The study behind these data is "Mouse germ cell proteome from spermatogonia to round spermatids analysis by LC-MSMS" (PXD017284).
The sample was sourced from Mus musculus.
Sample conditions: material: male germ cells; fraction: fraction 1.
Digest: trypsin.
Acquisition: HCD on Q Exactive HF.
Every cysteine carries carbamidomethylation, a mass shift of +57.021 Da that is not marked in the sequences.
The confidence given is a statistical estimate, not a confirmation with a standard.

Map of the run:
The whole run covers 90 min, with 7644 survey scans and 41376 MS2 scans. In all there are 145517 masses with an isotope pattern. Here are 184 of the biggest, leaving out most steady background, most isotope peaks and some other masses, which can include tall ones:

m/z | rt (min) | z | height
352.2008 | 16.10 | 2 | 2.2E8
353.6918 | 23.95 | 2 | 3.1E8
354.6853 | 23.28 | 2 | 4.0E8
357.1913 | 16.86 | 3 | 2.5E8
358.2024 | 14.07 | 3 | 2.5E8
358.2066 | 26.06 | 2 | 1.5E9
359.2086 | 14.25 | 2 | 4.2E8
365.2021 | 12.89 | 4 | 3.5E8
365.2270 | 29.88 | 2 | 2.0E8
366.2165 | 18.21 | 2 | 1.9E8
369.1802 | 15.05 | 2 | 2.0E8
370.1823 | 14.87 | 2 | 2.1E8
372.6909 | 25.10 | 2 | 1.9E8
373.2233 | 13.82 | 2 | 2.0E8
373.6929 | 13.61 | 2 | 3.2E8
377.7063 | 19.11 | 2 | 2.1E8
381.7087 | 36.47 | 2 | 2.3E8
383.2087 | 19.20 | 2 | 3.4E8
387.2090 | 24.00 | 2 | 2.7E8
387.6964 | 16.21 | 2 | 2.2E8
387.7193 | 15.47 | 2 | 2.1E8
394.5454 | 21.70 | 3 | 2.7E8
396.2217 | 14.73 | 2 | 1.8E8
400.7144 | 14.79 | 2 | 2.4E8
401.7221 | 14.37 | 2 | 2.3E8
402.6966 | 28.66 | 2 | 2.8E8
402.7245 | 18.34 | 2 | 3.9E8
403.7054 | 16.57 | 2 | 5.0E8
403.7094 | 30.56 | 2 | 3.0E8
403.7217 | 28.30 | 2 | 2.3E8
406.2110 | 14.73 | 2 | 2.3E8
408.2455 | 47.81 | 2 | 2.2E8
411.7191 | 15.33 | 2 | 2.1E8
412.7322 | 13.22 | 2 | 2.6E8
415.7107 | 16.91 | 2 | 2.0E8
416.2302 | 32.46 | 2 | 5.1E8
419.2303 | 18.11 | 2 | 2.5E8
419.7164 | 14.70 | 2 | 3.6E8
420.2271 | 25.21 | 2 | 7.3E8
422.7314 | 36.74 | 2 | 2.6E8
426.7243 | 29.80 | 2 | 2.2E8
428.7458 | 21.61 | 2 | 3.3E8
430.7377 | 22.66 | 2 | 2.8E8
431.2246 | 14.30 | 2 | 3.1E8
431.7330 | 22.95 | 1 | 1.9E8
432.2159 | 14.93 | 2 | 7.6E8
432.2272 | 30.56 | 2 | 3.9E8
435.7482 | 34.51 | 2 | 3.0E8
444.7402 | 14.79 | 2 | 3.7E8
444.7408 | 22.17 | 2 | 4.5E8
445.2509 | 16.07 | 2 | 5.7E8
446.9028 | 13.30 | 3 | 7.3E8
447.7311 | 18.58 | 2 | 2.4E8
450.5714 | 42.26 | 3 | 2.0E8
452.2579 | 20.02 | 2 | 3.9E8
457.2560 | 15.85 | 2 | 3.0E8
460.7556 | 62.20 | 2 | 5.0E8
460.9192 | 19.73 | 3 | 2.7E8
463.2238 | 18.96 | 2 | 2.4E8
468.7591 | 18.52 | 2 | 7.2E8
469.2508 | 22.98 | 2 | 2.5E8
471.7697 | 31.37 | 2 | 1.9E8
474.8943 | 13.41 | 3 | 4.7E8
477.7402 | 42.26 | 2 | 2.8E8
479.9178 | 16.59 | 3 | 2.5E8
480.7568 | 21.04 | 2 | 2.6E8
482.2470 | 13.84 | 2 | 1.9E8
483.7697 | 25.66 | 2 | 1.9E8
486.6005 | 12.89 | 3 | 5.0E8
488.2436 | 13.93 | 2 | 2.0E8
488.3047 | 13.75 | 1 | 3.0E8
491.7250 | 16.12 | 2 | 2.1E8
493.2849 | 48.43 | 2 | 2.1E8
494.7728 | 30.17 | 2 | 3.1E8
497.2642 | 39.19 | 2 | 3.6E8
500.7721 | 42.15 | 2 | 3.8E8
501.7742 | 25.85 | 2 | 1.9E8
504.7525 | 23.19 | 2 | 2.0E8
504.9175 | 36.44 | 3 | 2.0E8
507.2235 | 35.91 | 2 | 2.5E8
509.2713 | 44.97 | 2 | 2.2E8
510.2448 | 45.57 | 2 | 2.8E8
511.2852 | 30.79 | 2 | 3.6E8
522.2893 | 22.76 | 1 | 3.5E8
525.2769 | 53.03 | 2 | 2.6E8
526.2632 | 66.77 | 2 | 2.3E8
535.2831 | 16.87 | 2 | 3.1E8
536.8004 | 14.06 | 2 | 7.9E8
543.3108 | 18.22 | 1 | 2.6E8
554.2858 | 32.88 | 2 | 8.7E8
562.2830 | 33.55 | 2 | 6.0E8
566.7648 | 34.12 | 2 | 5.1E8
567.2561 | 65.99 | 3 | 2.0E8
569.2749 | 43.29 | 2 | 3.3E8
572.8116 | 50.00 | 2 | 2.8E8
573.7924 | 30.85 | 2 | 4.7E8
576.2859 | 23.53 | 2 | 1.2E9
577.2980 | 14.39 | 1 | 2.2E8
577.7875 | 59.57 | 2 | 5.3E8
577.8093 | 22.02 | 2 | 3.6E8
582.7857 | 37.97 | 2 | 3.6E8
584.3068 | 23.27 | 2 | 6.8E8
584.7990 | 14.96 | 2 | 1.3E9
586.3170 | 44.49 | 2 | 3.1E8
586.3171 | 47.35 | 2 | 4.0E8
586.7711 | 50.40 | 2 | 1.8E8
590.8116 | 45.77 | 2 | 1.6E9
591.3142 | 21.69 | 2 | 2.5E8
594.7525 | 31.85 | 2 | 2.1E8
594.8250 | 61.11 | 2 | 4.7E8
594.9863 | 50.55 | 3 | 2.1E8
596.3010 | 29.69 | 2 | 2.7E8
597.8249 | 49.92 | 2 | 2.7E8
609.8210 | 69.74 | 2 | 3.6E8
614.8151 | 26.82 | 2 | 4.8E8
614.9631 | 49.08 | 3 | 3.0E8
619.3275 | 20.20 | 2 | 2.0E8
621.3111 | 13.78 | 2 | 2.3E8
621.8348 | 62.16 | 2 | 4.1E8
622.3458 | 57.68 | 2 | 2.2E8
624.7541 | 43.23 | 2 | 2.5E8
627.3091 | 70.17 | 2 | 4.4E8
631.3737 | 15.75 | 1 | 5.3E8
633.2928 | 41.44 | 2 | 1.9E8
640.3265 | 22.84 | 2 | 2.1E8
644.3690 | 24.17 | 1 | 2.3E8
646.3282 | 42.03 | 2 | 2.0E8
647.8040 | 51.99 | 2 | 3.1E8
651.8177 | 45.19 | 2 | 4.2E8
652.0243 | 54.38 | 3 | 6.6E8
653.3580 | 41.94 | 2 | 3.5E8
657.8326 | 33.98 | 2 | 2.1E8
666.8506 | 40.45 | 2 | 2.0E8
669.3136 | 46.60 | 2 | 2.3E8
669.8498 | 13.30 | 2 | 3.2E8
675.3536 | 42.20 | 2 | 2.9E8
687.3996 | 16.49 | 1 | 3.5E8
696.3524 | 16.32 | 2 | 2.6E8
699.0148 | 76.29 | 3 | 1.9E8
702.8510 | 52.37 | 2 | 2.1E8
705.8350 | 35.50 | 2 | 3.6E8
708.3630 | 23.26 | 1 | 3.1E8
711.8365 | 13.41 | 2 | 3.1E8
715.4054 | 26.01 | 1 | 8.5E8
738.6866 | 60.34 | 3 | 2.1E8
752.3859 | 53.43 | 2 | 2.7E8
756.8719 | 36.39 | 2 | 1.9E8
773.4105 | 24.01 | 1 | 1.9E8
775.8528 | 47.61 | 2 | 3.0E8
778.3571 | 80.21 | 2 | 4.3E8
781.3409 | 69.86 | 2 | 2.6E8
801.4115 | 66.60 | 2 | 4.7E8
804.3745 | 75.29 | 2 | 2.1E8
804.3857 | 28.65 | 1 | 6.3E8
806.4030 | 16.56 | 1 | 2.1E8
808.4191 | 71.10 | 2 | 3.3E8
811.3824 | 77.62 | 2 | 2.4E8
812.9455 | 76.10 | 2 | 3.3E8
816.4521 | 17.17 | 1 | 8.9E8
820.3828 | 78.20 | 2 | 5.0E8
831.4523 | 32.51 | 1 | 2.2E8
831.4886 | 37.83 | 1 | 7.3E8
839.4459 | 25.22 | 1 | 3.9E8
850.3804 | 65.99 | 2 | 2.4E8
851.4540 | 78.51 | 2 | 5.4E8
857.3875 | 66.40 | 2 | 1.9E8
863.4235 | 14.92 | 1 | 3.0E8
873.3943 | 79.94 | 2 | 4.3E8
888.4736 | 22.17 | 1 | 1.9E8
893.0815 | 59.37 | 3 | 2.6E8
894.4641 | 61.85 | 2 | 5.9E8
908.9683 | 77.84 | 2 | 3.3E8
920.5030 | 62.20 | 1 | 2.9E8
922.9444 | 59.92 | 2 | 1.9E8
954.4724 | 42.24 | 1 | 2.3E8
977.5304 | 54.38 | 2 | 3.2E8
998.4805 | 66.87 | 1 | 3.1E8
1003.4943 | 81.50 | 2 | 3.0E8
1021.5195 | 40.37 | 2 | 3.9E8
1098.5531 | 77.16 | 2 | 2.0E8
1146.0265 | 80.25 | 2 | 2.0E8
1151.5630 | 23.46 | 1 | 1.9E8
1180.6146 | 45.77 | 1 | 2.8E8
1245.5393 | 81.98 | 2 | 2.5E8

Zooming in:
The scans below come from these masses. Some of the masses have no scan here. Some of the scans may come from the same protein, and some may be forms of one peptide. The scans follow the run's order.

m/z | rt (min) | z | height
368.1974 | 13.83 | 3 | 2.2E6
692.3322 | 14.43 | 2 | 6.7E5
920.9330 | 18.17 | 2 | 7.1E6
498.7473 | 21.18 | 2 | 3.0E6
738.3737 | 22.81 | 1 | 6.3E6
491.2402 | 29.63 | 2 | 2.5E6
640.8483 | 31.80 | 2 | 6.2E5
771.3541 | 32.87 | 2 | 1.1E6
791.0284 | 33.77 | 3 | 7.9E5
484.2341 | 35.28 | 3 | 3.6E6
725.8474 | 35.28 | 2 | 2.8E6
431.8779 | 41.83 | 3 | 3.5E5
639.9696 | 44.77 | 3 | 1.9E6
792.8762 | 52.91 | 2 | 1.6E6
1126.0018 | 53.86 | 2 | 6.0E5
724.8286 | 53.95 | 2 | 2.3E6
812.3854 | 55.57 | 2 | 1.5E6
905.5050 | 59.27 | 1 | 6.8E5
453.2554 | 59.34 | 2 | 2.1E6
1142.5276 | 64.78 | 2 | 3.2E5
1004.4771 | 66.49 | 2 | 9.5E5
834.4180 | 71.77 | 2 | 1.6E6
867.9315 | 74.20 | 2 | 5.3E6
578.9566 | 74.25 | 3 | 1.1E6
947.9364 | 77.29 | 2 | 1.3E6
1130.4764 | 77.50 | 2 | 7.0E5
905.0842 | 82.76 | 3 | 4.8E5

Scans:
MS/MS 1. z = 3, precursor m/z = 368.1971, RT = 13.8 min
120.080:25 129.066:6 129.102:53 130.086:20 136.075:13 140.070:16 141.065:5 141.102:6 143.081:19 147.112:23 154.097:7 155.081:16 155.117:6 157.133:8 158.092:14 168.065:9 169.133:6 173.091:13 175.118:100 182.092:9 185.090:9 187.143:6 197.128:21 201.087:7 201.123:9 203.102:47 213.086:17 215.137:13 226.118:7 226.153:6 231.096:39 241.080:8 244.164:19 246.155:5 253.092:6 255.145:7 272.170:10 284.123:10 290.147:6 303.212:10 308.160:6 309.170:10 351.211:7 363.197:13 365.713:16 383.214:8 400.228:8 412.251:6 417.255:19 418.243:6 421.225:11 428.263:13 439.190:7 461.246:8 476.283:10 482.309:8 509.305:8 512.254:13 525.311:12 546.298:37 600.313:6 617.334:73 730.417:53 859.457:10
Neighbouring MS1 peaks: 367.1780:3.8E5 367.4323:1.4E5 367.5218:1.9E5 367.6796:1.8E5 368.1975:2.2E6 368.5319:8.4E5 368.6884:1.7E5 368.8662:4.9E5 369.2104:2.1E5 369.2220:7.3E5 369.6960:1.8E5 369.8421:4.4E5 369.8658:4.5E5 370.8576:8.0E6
Proposed peptide: AATELAENKR (prob. 99%)
Fragment matches: b2 (143.08), y1-NH3 (158.09), y1 (175.12), b3-H2O (226.12), y2 (303.21), y5 2+ (309.17), y6 2+ (365.71), y3-NH3 (400.23), y3 (417.26), y7-H2O 2+ (421.23), y4 (546.30), y5-NH3 (600.31), y5 (617.33), y6 (730.42), y7 (859.46)

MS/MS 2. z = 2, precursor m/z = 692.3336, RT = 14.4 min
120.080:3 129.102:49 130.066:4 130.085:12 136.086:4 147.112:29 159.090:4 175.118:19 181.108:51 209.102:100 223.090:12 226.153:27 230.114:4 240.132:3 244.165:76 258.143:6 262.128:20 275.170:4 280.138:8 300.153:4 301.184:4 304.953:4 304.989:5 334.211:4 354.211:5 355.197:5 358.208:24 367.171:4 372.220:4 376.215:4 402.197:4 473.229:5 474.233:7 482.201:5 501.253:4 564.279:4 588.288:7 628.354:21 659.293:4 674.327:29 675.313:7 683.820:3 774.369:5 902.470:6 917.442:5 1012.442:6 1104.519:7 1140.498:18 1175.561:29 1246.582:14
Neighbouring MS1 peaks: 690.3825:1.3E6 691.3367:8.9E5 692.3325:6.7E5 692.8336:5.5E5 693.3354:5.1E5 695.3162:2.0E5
Proposed peptide: HAASDKWSEQPK (prob. 99%)
Fragment matches: y1-H2O (129.10), y1-NH3 (130.09), y1 (147.11), immonium W (159.09), a2 (181.11), b2 (209.10), y2-H2O (226.15), internal-AAS (230.11), y2 (244.17), b3-H2O (262.13), b3 (280.14), y3-H2O (354.21), y3-NH3 (355.20), b4 (367.17), y3 (372.22), internal-ASDK (402.20), b5 (482.20), y5 (588.29), prec-NH3 2+ (683.82), y6 (774.37), y7 (902.47), b9 (1012.44), y9 (1104.52), b10 (1140.50), y10 (1175.56), y11 (1246.58)

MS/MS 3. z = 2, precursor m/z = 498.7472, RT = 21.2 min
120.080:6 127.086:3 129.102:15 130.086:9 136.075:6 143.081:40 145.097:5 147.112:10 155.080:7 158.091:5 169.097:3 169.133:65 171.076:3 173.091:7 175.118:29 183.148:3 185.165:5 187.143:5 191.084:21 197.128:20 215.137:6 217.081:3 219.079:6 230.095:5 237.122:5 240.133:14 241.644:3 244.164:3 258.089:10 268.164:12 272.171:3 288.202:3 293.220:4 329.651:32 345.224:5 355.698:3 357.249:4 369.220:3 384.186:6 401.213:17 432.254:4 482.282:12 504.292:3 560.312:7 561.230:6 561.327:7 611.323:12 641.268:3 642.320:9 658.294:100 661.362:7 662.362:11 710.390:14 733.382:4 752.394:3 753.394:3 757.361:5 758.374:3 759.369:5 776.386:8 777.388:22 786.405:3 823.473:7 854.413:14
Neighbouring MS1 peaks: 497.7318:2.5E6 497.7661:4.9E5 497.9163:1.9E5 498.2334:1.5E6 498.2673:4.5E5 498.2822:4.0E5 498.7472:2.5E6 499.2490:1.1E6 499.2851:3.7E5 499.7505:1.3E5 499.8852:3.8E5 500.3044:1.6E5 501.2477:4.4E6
Proposed peptide: AAPVPCPER (prob. 99%)
Fragment matches: b2 (143.08), y1-NH3 (158.09), y1 (175.12), b3 (240.13), internal-APV (268.16), y5 2+ (329.65), y3-NH3 (384.19), y3 (401.21), y5-NH3 (641.27), y5 (658.29), y6 (757.36), y7 (854.41)
Likely also present: ATLVEHGIR [z=2] - b2 (173.09), y2 (288.20), y3 (345.22), y4 (482.28), y5 (611.32), y6 (710.39), y7 (823.47)

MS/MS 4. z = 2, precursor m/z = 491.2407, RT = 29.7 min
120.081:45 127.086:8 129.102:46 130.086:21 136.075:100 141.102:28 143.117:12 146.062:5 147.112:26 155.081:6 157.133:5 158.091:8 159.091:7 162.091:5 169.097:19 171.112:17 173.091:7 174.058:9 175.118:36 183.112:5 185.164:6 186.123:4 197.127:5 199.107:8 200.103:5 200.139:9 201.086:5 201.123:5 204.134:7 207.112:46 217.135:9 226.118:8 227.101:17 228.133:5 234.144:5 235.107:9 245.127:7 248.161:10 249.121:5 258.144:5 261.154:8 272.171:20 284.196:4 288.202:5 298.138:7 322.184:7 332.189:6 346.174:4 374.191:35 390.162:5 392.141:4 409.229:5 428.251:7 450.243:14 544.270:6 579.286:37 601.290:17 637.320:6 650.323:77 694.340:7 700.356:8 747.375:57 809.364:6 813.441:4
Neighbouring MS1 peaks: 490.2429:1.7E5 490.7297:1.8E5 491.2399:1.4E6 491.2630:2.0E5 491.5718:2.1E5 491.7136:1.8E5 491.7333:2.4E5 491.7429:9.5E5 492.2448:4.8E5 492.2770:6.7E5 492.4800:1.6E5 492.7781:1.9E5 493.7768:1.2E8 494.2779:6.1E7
Proposed peptide: YAPAEQFR (prob. 99%)
Fragment matches: immonium F (120.08), immonium Y (136.08), internal-AP-CO (141.10), y1-NH3 (158.09), internal-AP (169.10), internal-AE-CO (173.09), y1 (175.12), internal-AE (201.09), a2 (207.11), b2 (235.11), internal-PAE (298.14), y2 (322.18), y6 2+ (374.19), y3 (450.24), y4 (579.29), y5 (650.32), y6 (747.38)

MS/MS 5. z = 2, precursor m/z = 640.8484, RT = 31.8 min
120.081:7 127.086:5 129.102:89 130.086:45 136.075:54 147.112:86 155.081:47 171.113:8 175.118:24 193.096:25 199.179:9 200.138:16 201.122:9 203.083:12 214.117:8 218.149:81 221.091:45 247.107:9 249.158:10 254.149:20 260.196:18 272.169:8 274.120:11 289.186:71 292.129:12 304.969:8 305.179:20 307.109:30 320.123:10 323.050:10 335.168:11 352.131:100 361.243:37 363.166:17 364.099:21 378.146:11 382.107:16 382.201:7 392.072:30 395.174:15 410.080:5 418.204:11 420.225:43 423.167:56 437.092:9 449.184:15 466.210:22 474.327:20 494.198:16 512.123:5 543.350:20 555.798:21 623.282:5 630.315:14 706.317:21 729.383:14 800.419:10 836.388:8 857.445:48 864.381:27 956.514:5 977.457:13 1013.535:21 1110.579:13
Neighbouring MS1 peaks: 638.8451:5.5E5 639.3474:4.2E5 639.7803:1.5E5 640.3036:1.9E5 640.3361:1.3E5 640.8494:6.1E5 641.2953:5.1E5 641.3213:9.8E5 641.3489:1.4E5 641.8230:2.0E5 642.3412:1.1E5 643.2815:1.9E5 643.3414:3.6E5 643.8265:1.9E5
Proposed peptide: VAPGVGAVEQTPR (prob. 99%)
Fragment matches: b2 (171.11), y1 (175.12), y2 (272.17), y8-H2O 2+ (420.23), y11 2+ (555.80), y5 (630.32), y6 (729.38), y7 (800.42), y8 (857.45), y9 (956.51), y10 (1013.54), y11 (1110.58)

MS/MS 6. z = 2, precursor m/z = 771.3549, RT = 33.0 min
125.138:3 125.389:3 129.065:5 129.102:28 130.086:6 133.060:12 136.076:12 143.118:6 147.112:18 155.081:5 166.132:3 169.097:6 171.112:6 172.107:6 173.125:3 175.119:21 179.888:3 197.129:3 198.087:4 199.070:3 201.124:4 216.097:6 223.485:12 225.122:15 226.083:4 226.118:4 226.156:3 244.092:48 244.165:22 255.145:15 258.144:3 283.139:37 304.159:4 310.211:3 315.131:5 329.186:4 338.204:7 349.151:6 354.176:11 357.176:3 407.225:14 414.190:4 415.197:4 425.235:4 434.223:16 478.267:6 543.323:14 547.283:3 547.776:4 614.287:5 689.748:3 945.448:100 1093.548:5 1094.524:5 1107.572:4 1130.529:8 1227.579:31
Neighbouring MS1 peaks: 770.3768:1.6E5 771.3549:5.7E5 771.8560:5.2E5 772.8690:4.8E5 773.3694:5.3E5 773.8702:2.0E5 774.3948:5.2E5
Proposed peptide: no peptide assigned

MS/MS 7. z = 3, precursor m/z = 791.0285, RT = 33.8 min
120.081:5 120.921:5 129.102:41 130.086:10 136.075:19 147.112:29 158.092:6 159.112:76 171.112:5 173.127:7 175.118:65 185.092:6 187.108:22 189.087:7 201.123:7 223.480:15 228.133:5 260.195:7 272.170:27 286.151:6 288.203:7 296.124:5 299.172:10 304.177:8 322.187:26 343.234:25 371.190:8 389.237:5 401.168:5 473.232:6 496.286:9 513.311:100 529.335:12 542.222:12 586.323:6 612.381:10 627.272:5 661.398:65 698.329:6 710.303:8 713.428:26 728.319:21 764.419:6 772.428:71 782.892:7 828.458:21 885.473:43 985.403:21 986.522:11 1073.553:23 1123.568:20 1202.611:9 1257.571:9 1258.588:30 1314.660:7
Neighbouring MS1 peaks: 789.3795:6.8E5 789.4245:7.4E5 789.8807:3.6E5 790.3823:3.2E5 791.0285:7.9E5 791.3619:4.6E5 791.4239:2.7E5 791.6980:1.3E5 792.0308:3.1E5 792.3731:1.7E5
Proposed peptide: SVSESHTPCPSESTGDTVPLQR (prob. 99%)
Fragment matches: y1-NH3 (158.09), a2 (159.11), internal-TV-CO (173.13), y1 (175.12), internal-PS (185.09), b2 (187.11), internal-ST (189.09), internal-TV (201.12), y2-NH3 (286.15), internal-PSES (401.17), y4-NH3 (496.29), y4 (513.31), y5 (612.38), b6 (627.27), b7-H2O (710.30), y6 (713.43), b7 (728.32), y7 (828.46), y8 (885.47), b9 (985.40), y9 (986.52), y10 (1073.55)

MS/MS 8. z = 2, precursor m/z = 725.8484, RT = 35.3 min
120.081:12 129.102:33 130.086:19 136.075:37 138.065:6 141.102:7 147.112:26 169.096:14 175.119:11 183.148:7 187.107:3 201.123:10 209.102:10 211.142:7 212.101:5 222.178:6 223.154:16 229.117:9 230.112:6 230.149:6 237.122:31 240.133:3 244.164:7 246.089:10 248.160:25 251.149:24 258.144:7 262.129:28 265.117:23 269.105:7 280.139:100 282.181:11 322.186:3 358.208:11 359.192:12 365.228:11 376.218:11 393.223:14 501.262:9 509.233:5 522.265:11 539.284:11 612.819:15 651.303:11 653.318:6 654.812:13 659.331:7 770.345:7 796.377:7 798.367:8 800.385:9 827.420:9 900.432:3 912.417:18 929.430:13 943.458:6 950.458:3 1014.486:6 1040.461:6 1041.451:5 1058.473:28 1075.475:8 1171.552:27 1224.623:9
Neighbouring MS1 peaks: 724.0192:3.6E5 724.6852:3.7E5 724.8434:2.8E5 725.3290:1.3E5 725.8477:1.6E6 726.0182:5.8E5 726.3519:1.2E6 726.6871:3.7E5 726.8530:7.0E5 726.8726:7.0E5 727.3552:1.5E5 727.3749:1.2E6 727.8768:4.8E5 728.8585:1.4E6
Proposed peptide: AAHLEEFNYQTK (prob. 99%)
Fragment matches: immonium F (120.08), y1-H2O (129.10), y1-NH3 (130.09), immonium Y (136.08), y1 (147.11), internal-AH (209.10), internal-QT-H2O (212.10), internal-HL-CO (223.15), internal-QT (230.11), y2-H2O (230.15), y2 (248.16), internal-HL (251.15), b3-H2O (262.13), b3 (280.14), internal-AHL (322.19), y3-H2O (358.21), y3-NH3 (359.19), a4 (365.23), y3 (376.22), b4 (393.22), internal-HLEE (509.23), b5 (522.27), y4 (539.28), b6 (651.30), y5 (653.32), y10 2+ (654.81), b7 (798.37), y6 (800.39), b8 (912.42), y7 (929.43), y8-H2O (1040.46), y8-NH3 (1041.45), y8 (1058.47), b9 (1075.48), y9 (1171.55)

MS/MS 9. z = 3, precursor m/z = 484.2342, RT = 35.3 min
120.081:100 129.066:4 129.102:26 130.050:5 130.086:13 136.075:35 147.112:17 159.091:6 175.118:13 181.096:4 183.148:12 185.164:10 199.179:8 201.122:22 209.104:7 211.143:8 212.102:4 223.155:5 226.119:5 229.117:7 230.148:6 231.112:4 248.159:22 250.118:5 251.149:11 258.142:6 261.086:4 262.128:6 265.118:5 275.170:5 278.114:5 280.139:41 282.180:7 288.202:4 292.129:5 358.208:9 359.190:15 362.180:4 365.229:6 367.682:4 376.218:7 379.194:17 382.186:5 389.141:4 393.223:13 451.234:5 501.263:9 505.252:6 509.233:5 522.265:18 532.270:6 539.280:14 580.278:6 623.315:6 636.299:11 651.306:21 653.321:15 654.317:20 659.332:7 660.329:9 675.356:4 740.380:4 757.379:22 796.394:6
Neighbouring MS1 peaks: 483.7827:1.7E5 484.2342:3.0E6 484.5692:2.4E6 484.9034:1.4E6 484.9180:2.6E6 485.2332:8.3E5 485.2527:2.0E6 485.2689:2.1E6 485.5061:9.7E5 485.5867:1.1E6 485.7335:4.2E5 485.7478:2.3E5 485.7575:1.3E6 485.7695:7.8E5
The same neutral mass as scan 8, in a different charge state and at about the same time. Recurring here: that scan's b4, b5, b6, y1, y2, y3, y4 and y5.
Proposed peptide: AAHLEEFNYQTK (prob. 99%)
Fragment matches: immonium F (120.08), y1-H2O (129.10), y1-NH3 (130.09), immonium Y (136.08), y1 (147.11), internal-AH (209.10), internal-HL-CO (223.16), y2-H2O (230.15), y2 (248.16), internal-NY-CO (250.12), internal-HL (251.15), b3-H2O (262.13), internal-NY (278.11), b3 (280.14), internal-YQ (292.13), y3-H2O (358.21), y3-NH3 (359.19), a4 (365.23), y3 (376.22), b4 (393.22), internal-HLEE (509.23), b5 (522.27), y4 (539.28), a6 (623.32), y5-NH3 (636.30), b6 (651.31), y5 (653.32)

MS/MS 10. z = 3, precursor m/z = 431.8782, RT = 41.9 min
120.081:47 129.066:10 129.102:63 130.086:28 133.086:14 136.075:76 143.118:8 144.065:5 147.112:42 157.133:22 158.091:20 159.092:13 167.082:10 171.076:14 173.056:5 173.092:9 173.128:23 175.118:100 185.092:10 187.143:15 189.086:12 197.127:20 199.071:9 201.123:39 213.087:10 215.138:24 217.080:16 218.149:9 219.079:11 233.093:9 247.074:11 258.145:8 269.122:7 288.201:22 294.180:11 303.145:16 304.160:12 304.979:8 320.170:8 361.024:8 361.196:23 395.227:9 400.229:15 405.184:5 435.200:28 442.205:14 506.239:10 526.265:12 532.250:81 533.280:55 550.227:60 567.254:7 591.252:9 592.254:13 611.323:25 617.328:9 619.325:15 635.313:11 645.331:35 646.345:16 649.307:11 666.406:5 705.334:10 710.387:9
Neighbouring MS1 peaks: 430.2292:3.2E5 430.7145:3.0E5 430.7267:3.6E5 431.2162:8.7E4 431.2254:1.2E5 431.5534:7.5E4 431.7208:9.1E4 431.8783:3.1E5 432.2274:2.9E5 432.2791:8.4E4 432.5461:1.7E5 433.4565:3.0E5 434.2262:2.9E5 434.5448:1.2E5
Proposed peptide: YRPDLVDMER (prob. 99%)
Fragment matches: immonium Y (136.08), y1-NH3 (158.09), y1 (175.12), b2-NH3 (303.15), y2 (304.16), b2 (320.17), y3 (435.20), b4 (532.25), y4 (550.23), b5 (645.33)

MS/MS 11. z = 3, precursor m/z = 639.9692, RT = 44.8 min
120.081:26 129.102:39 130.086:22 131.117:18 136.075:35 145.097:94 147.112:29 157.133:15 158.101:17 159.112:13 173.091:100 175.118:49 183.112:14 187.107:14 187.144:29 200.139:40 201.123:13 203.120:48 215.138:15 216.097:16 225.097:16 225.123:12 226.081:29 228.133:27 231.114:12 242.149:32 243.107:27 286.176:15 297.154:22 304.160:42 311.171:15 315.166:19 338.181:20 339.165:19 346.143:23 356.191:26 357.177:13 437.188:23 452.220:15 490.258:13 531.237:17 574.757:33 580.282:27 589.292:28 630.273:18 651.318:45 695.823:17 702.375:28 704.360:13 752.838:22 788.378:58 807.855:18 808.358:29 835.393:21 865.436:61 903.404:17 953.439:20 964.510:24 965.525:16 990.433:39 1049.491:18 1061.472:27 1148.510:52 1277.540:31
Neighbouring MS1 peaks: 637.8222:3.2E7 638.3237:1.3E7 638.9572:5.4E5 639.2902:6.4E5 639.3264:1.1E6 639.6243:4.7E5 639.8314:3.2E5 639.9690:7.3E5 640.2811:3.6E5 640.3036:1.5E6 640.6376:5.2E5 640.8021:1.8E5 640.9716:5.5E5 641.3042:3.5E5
Proposed peptide: TAIQNLESASDHAQNYR (prob. 99%)
Fragment matches: immonium Y (136.08), a2 (145.10), b2 (173.09), y1 (175.12), internal-NL-CO (200.14), internal-NL (228.13), internal-IQ (242.15), internal-QN (243.11), b3 (286.18), y2 (338.18), internal-NLE-H2O (339.17), internal-IQN (356.19), internal-NLE (357.18), y3 (452.22), y9 2+ (531.24), y10 2+ (574.76), y4 (580.28), y11-H2O 2+ (630.27), y5 (651.32), y12 2+ (695.82), y13 2+ (752.84), y6 (788.38), y14-H2O 2+ (807.86), y14-NH3 2+ (808.36), y7 (903.40), y8 (990.43), y9 (1061.47), y10 (1148.51), y11 (1277.54)

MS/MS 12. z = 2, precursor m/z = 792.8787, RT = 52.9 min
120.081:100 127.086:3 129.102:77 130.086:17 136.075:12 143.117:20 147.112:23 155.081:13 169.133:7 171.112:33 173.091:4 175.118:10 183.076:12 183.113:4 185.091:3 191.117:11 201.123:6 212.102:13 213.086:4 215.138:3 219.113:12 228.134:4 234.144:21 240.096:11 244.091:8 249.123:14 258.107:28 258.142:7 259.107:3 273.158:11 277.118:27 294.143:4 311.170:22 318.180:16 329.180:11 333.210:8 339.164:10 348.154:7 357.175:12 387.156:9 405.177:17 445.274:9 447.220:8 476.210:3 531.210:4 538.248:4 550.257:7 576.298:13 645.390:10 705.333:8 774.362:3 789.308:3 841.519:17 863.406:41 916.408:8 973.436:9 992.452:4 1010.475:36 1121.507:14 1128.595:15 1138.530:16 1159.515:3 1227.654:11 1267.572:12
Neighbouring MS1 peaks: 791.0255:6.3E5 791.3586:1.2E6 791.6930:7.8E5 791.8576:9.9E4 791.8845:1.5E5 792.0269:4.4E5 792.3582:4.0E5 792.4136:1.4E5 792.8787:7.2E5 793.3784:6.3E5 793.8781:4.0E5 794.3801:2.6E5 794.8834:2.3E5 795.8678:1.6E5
Proposed peptide: VAFEQFASENEVSK (prob. 99%)
Fragment matches: immonium F (120.08), y1-H2O (129.10), y1-NH3 (130.09), a2 (143.12), y1 (147.11), b2 (171.11), internal-AF-CO (191.12), internal-AF (219.11), y2 (234.14), internal-EQ-H2O (240.10), internal-EN (244.09), internal-FE-CO (249.12), internal-EQ (258.11), internal-FE-H2O (259.11), internal-FE (277.12), b3 (318.18), y3 (333.21), internal-AFE (348.15), internal-FEQ (405.18), b4 (447.22), internal-AFEQ (476.21), y5 (576.30), y6 (705.33), y7-H2O (774.36), y8 (863.41), y9 (1010.48), y10-NH3 (1121.51), y10 (1138.53), y11 (1267.57)

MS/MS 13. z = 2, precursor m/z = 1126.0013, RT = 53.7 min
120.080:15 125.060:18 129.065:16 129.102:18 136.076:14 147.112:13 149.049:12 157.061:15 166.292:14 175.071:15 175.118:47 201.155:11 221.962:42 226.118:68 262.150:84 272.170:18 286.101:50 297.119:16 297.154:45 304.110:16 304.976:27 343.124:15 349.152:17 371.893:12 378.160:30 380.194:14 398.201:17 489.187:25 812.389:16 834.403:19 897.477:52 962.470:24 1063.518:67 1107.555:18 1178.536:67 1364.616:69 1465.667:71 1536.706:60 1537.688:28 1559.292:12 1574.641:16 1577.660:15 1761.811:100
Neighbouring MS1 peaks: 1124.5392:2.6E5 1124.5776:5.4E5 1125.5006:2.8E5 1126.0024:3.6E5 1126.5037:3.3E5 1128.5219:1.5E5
Proposed peptide: SSEGQPQATWDTGASSSGPFPR isolated at M+1 (prob. 99%)
Fragment matches: immonium F (120.08), internal-GA (129.07), b2-H2O (157.06), b2 (175.07), y1 (175.12), internal-QP (226.12), y2 (272.17), b3-H2O (286.10), internal-PQA (297.15), b3 (304.11), b4-H2O (343.12), internal-PQAT (398.20), b5 (489.19), y8 (834.40), y10 (962.47), y11 (1063.52), y12 (1178.54), y13 (1364.62), y14 (1465.67), y15 (1536.71), y17 (1761.81)

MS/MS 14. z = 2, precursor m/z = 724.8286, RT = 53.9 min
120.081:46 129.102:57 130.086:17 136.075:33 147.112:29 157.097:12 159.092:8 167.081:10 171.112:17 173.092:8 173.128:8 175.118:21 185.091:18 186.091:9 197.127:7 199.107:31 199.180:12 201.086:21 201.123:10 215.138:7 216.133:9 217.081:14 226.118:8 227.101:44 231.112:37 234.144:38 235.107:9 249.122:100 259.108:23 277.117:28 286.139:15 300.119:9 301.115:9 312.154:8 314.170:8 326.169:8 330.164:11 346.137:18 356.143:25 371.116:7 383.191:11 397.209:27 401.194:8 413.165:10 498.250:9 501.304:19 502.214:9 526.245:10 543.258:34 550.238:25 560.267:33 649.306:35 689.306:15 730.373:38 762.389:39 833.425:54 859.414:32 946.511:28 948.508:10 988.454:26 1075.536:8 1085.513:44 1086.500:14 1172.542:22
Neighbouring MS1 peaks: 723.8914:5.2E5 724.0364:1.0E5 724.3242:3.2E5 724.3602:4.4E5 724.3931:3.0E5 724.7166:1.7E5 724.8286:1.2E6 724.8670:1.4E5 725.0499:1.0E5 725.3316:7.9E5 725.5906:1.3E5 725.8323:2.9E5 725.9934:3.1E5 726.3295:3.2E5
Proposed peptide: EFSPEEGLYYSK (prob. 99%)
Fragment matches: immonium F (120.08), y1-H2O (129.10), y1-NH3 (130.09), immonium Y (136.08), y1 (147.11), internal-SP-CO (157.10), internal-SP-H2O (167.08), internal-GL (171.11), internal-SP (185.09), internal-PE-CO (199.11), y2-H2O (216.13), internal-PE (227.10), y2 (234.14), internal-FS (235.11), a2 (249.12), b2-H2O (259.11), b2 (277.12), b3-H2O (346.14), internal-PEE (356.14), y3 (397.21), internal-PEEG (413.17), internal-PEEGL (526.25), y9 2+ (543.26), y4 (560.27), internal-PEEGLY (689.31), y6 (730.37), y7 (859.41), y8 (988.45), y9 (1085.51), y10 (1172.54)

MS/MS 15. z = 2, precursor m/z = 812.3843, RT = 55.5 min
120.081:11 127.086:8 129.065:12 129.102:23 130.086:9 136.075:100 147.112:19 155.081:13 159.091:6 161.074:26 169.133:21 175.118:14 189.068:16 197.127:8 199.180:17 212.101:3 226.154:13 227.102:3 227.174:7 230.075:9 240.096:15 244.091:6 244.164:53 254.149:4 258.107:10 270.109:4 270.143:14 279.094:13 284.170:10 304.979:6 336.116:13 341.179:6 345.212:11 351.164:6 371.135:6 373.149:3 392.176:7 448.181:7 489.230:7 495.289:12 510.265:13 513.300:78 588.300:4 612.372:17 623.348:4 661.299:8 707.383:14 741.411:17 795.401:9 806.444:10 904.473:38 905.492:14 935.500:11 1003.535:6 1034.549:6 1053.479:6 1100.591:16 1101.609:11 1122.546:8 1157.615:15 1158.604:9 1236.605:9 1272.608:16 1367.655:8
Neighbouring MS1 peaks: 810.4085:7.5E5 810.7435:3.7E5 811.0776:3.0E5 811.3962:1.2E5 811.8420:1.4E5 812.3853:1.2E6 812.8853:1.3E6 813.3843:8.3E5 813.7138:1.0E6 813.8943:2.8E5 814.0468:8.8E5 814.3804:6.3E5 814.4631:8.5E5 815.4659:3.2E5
Proposed peptide: GMYDGPVYEVPATPK (prob. 99%)
Fragment matches: internal-GP-CO (127.09), y1-H2O (129.10), y1-NH3 (130.09), immonium Y (136.08), y1 (147.11), internal-GP (155.08), a2 (161.07), internal-PV-CO (169.13), b2 (189.07), internal-PV (197.13), y2-H2O (226.15), y2 (244.16), internal-GPV (254.15), internal-DGP (270.11), internal-PAT (270.14), internal-YD (279.09), internal-YDG (336.12), y3 (345.21), internal-PVYE (489.23), y5-H2O (495.29), y5 (513.30), internal-PVYEV (588.30), y6 (612.37), y7 (741.41), y8 (904.47), y9 (1003.54), y10 (1100.59), y11 (1157.62)

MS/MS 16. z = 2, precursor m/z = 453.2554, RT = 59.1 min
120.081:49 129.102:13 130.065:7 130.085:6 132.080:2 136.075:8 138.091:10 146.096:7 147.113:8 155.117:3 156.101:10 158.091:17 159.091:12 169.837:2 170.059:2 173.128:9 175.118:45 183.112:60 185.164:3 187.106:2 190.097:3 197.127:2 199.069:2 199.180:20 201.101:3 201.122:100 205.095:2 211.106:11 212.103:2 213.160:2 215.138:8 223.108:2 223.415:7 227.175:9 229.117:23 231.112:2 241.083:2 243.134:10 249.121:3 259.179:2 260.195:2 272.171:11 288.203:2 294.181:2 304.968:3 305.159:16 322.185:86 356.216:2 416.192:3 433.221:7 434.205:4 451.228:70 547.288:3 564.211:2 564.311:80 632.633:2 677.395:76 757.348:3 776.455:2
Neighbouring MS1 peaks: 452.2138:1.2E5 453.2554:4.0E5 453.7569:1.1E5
Proposed peptide: EVLLEFR (prob. 99%)
Fragment matches: immonium F (120.08), y1-NH3 (158.09), y1 (175.12), internal-VL-CO (185.16), internal-LL-CO (199.18), a2 (201.12), b2-H2O (211.11), internal-VL (213.16), internal-LE-CO (215.14), internal-LL (227.18), b2 (229.12), internal-LE (243.13), y2-NH3 (305.16), y2 (322.19), internal-LLE (356.22), y3-H2O (433.22), y3-NH3 (434.21), y3 (451.23), y4-NH3 (547.29), y4 (564.31), y5 (677.40), y6 (776.46)

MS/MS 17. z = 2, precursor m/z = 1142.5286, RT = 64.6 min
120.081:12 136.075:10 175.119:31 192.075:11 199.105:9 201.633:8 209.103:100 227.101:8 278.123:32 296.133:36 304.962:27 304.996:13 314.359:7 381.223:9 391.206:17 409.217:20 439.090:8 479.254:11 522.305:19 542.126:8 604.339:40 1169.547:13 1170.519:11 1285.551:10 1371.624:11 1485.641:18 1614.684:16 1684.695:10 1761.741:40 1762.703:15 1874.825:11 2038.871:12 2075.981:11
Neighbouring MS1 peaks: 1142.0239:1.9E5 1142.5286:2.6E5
Proposed peptide: AHSLLFENSDSFSEDTGTLGR isolated at M+1 (prob. 99%)
Fragment matches: immonium F (120.08), y1 (175.12), b2 (209.10), b3-H2O (278.12), b3 (296.13), a4 (381.22), b4-H2O (391.21), b4 (409.22), b5 (522.31), y6 (604.34), y11 (1169.55), y13 (1371.62), y14 (1485.64), y15 (1614.68), y16 (1761.74), y17 (1874.83)

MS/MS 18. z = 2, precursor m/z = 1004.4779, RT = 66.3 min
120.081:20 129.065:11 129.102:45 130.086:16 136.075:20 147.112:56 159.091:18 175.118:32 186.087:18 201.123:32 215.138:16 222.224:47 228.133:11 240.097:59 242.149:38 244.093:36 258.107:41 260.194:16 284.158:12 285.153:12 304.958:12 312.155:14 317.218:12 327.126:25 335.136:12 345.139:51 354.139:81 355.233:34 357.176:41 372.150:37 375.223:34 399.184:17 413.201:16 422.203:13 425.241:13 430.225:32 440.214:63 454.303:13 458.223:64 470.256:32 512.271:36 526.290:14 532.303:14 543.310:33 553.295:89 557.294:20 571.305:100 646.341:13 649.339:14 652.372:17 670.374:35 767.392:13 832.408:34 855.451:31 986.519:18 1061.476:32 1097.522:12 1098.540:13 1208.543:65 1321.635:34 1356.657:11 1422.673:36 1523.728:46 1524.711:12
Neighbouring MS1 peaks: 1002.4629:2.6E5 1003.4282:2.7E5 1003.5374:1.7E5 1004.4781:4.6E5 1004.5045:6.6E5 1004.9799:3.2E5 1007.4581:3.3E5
Proposed peptide: EQNLTTLFNDGENSQGLK (prob. 99%)
Fragment matches: immonium F (120.08), y1-H2O (129.10), y1-NH3 (130.09), y1 (147.11), b2-H2O (240.10), b2 (258.11), y2 (260.19), y3 (317.22), b3-H2O (354.14), b3 (372.15), internal-NLTT (430.23), y5 (532.30), y6 (646.34), y8 (832.41), y10 (1061.48), y11 (1208.54), y12 (1321.64), y13 (1422.67), y14 (1523.73)

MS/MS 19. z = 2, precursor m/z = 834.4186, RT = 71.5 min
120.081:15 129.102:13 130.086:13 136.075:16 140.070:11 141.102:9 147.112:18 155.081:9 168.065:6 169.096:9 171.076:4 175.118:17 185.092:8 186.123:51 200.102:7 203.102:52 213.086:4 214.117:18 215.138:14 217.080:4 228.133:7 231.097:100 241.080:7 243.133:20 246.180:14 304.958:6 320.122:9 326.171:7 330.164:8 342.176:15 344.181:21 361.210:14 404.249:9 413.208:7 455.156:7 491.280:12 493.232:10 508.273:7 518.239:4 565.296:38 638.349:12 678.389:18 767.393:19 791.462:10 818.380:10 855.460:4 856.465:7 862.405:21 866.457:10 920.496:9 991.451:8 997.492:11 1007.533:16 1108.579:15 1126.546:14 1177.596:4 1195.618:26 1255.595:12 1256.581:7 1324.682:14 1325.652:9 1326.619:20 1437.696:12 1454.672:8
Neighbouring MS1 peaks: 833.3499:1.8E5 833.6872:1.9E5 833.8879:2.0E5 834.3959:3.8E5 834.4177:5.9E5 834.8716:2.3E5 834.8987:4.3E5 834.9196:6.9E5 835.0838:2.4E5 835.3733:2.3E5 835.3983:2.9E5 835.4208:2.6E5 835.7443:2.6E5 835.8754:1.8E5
Proposed peptide: TELESTSEIIGFDVK (prob. 99%)
Fragment matches: immonium F (120.08), y1-H2O (129.10), y1-NH3 (130.09), y1 (147.11), a2 (203.10), b2-H2O (213.09), internal-EL-CO (215.14), internal-ES (217.08), b2 (231.10), internal-EL (243.13), y2 (246.18), internal-GFD (320.12), b3-H2O (326.17), internal-LES (330.16), b3 (344.18), y3 (361.21), y4 (508.27), y5 (565.30), y6 (678.39), y7 (791.46), y8 (920.50), y9 (1007.53), y10 (1108.58), y11-H2O (1177.60), y11 (1195.62), y12 (1324.68)

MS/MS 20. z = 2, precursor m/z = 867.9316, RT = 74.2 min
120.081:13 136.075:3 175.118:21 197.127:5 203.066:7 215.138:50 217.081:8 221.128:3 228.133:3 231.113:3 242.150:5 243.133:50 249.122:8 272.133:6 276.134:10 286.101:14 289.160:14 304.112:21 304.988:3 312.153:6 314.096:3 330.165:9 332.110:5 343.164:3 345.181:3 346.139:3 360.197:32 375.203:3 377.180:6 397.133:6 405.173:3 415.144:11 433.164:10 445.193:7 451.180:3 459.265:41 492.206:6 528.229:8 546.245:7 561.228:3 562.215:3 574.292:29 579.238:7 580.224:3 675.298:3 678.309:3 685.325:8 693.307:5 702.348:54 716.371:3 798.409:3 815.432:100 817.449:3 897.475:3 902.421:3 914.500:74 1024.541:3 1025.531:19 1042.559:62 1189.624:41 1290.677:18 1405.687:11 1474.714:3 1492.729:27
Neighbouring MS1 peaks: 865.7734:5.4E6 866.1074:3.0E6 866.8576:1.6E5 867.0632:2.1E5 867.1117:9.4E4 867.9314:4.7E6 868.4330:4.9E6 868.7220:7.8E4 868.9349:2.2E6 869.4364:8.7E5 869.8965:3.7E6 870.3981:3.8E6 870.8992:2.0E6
Proposed peptide: LESDTFQVLQDVANR (prob. 99%)
Fragment matches: immonium F (120.08), y1 (175.12), internal-SD (203.07), a2 (215.14), internal-ES (217.08), internal-TF-CO (221.13), internal-QV (228.13), internal-TF-H2O (231.11), internal-LQ (242.15), b2 (243.13), internal-TF (249.12), y2-NH3 (272.13), internal-FQ (276.13), internal-SDT-H2O (286.10), y2 (289.16), internal-SDT (304.11), b3-H2O (312.15), internal-ESD-H2O (314.10), b3 (330.17), internal-ESD (332.11), y3 (360.20), internal-FQV (375.20), internal-TFQ (377.18), b4 (445.19), internal-SDTF (451.18), y4 (459.27), internal-DTFQ (492.21), b5-H2O (528.23), b5 (546.25), y5 (574.29), b6-H2O (675.30), y6-NH3 (685.33), b6 (693.31), y6 (702.35), y7-NH3 (798.41), y7 (815.43), y8-NH3 (897.48), b8-H2O (902.42), y8 (914.50), y9-H2O (1024.54), y9-NH3 (1025.53), y9 (1042.56), y10 (1189.62), y11 (1290.68), y12 (1405.69), y13-H2O (1474.71), y13 (1492.73)

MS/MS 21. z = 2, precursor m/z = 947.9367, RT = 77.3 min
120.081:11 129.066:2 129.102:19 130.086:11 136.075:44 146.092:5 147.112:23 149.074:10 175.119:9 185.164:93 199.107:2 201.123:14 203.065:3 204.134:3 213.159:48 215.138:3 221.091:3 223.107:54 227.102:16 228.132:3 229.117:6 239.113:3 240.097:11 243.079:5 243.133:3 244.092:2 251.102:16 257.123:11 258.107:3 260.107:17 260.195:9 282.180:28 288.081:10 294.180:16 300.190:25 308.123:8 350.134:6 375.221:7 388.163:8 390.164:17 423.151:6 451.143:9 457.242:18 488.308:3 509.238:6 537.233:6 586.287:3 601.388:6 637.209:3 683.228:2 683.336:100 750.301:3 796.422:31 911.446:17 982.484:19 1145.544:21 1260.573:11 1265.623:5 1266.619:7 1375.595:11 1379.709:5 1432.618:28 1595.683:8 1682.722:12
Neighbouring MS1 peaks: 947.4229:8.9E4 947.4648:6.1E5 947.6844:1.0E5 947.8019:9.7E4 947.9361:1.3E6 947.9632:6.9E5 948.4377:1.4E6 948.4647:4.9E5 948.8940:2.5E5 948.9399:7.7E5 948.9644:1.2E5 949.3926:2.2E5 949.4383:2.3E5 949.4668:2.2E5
Proposed peptide: VISYGN[Deamidated]DYADLPEYFK (prob. 99%)
Fragment matches: immonium F (120.08), y1-H2O (129.10), y1-NH3 (130.09), immonium Y (136.08), y1 (147.11), a2 (185.16), internal-PE-CO (199.11), internal-IS (201.12), b2 (213.16), internal-YG (221.09), internal-SY-CO (223.11), internal-PE (227.10), internal-DL (229.12), internal-SY (251.10), b3-H2O (282.18), internal-GN[Deamidated]D (288.08), y2 (294.18), b3 (300.19), internal-SYG (308.12), internal-DYA (350.13), internal-PEY (390.16), internal-SYGN[Deamidated] (423.15), internal-YGN[Deamidated]D (451.14), y3 (457.24), internal-PEYF (537.23), y4 (586.29), y5 (683.34), y6 (796.42), y7 (911.45), y8 (982.48), y9 (1145.54), y10 (1260.57), y11 (1375.60), y12 (1432.62), y13 (1595.68), y14 (1682.72)

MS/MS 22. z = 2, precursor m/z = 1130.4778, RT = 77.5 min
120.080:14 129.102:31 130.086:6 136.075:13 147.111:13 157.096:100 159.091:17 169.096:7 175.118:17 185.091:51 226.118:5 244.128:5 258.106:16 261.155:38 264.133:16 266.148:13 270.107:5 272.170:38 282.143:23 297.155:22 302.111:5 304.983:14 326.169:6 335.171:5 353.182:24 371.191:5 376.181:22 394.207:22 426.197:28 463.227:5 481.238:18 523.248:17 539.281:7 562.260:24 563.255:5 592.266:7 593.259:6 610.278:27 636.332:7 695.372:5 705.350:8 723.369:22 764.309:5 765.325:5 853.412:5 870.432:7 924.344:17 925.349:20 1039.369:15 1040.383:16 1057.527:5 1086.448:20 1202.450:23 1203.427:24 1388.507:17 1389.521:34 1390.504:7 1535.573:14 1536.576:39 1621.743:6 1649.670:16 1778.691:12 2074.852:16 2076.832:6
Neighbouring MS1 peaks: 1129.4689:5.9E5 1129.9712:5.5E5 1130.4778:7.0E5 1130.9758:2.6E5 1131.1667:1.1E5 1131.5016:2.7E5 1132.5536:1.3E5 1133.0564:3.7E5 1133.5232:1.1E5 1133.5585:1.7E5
Proposed peptide: unidentified

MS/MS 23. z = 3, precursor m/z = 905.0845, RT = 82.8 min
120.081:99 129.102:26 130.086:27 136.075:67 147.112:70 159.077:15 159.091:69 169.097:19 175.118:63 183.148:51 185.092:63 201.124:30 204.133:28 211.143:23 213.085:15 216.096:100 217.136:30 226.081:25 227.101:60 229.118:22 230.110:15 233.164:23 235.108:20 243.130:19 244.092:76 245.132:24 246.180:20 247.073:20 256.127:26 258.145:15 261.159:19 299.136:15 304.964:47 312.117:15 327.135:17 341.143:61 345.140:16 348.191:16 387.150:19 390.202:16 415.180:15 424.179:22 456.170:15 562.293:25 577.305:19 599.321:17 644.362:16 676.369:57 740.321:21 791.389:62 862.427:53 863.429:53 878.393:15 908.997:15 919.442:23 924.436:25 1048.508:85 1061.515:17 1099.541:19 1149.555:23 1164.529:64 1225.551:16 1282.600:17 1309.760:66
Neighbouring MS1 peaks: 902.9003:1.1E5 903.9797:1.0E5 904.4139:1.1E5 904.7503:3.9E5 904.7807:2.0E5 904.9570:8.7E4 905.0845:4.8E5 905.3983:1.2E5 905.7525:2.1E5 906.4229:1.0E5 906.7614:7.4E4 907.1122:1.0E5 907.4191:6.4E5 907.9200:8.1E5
Proposed peptide: NETQSFLVSDPENTTWADVEAMVK isolated at M+2 (prob. 90%)
Fragment matches: immonium F (120.08), y1-H2O (129.10), y1-NH3 (130.09), y1 (147.11), immonium W (159.09), a2 (216.10), b2-H2O (226.08), b2 (244.09), y2 (246.18), b3-H2O (327.14), internal-PEN (341.14), b3 (345.14), internal-SFL (348.19), internal-ADVE (415.18), b4-NH3 (456.17), y5 (577.31), y6 (676.37), y7 (791.39), y8 (862.43), y8 isotope (863.43), b8 (919.44), y9 (1048.51), y10 (1149.56)

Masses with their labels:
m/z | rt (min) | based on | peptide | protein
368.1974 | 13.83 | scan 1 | AATELAENKR | Macf1
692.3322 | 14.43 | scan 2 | HAASDKWSEQPK | Champ1
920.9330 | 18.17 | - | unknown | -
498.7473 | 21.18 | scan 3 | AAPVPCPER | Champ1
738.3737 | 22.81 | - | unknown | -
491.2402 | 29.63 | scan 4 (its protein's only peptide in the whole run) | YAPAEQFR | Phc1 (rests on one peptide)
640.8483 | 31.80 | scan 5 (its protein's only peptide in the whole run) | VAPGVGAVEQTPR | Cdkn1c (rests on one peptide)
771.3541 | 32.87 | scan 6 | unknown | -
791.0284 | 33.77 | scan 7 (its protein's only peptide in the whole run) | SVSESHTPCPSESTGDTVPLQR | Tbc1d22a (rests on one peptide)
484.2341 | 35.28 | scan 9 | AAHLEEFNYQTK | Edrf1
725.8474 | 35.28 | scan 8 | AAHLEEFNYQTK | Edrf1
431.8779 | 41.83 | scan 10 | YRPDLVDMER | Macf1
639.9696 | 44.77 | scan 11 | TAIQNLESASDHAQNYR | Gcfc2
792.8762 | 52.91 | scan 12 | VAFEQFASENEVSK | Gcfc2
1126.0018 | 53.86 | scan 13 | SSEGQPQATWDTGASSSGPFPR isolated at M+1 | Smarcal1
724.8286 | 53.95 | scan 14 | EFSPEEGLYYSK | Edrf1
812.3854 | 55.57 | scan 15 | GMYDGPVYEVPATPK | Crmp1
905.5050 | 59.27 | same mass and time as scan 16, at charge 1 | EVLLEFR | Mphosph8
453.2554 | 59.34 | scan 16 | EVLLEFR | Mphosph8
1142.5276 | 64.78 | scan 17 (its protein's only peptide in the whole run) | AHSLLFENSDSFSEDTGTLGR isolated at M+1 | Phactr4 (rests on one peptide)
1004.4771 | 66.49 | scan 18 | EQNLTTLFNDGENSQGLK | Edrf1
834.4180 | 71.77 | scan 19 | TELESTSEIIGFDVK | Mphosph8
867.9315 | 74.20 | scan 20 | LESDTFQVLQDVANR | a variant or close relative of Tktl2
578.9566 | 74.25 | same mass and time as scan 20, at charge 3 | LESDTFQVLQDVANR | a variant or close relative of Tktl2
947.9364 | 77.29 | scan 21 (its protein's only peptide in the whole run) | VISYGN[Deamidated]DYADLPEYFK | Fam118b (rests on one peptide)
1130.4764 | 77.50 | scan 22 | unknown | -
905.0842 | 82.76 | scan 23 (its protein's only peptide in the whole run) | NETQSFLVSDPENTTWADVEAMVK isolated at M+2 | Nbr1 (rests on one peptide)

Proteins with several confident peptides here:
- Scans 1 and 10: 2 peptides of Microtubule-actin cross-linking factor 1, isoforms 1/2/3/4 (Macf1, Q9QXZ0). These scans cover residues 236-245 and 3702-3711 of its 7354 residues.
- Scans 2 and 3: 2 peptides of Chromosome alignment-maintaining phosphoprotein 1 (Champ1, Q8K327). These scans cover residues 85-96 and 178-186 of its 802 residues.
- Scans 8, 9, 14 and 18: 3 peptides of Erythroid differentiation-related factor 1 (Edrf1, Q6GQV7). These scans cover residues 284-301, 763-774 and 927-938 of its 1239 residues.
- Scans 11 and 12: 2 peptides of Intron Large complex component GCFC2 (Gcfc2, Q8BKT3). These scans cover residues 294-310 and 576-589 of its 769 residues.
- Scans 16 and 19: 2 peptides of M-phase phosphoprotein 8 (Mphosph8, Q3TYA6). These scans cover residues 101-107 and 184-198 of its 858 residues.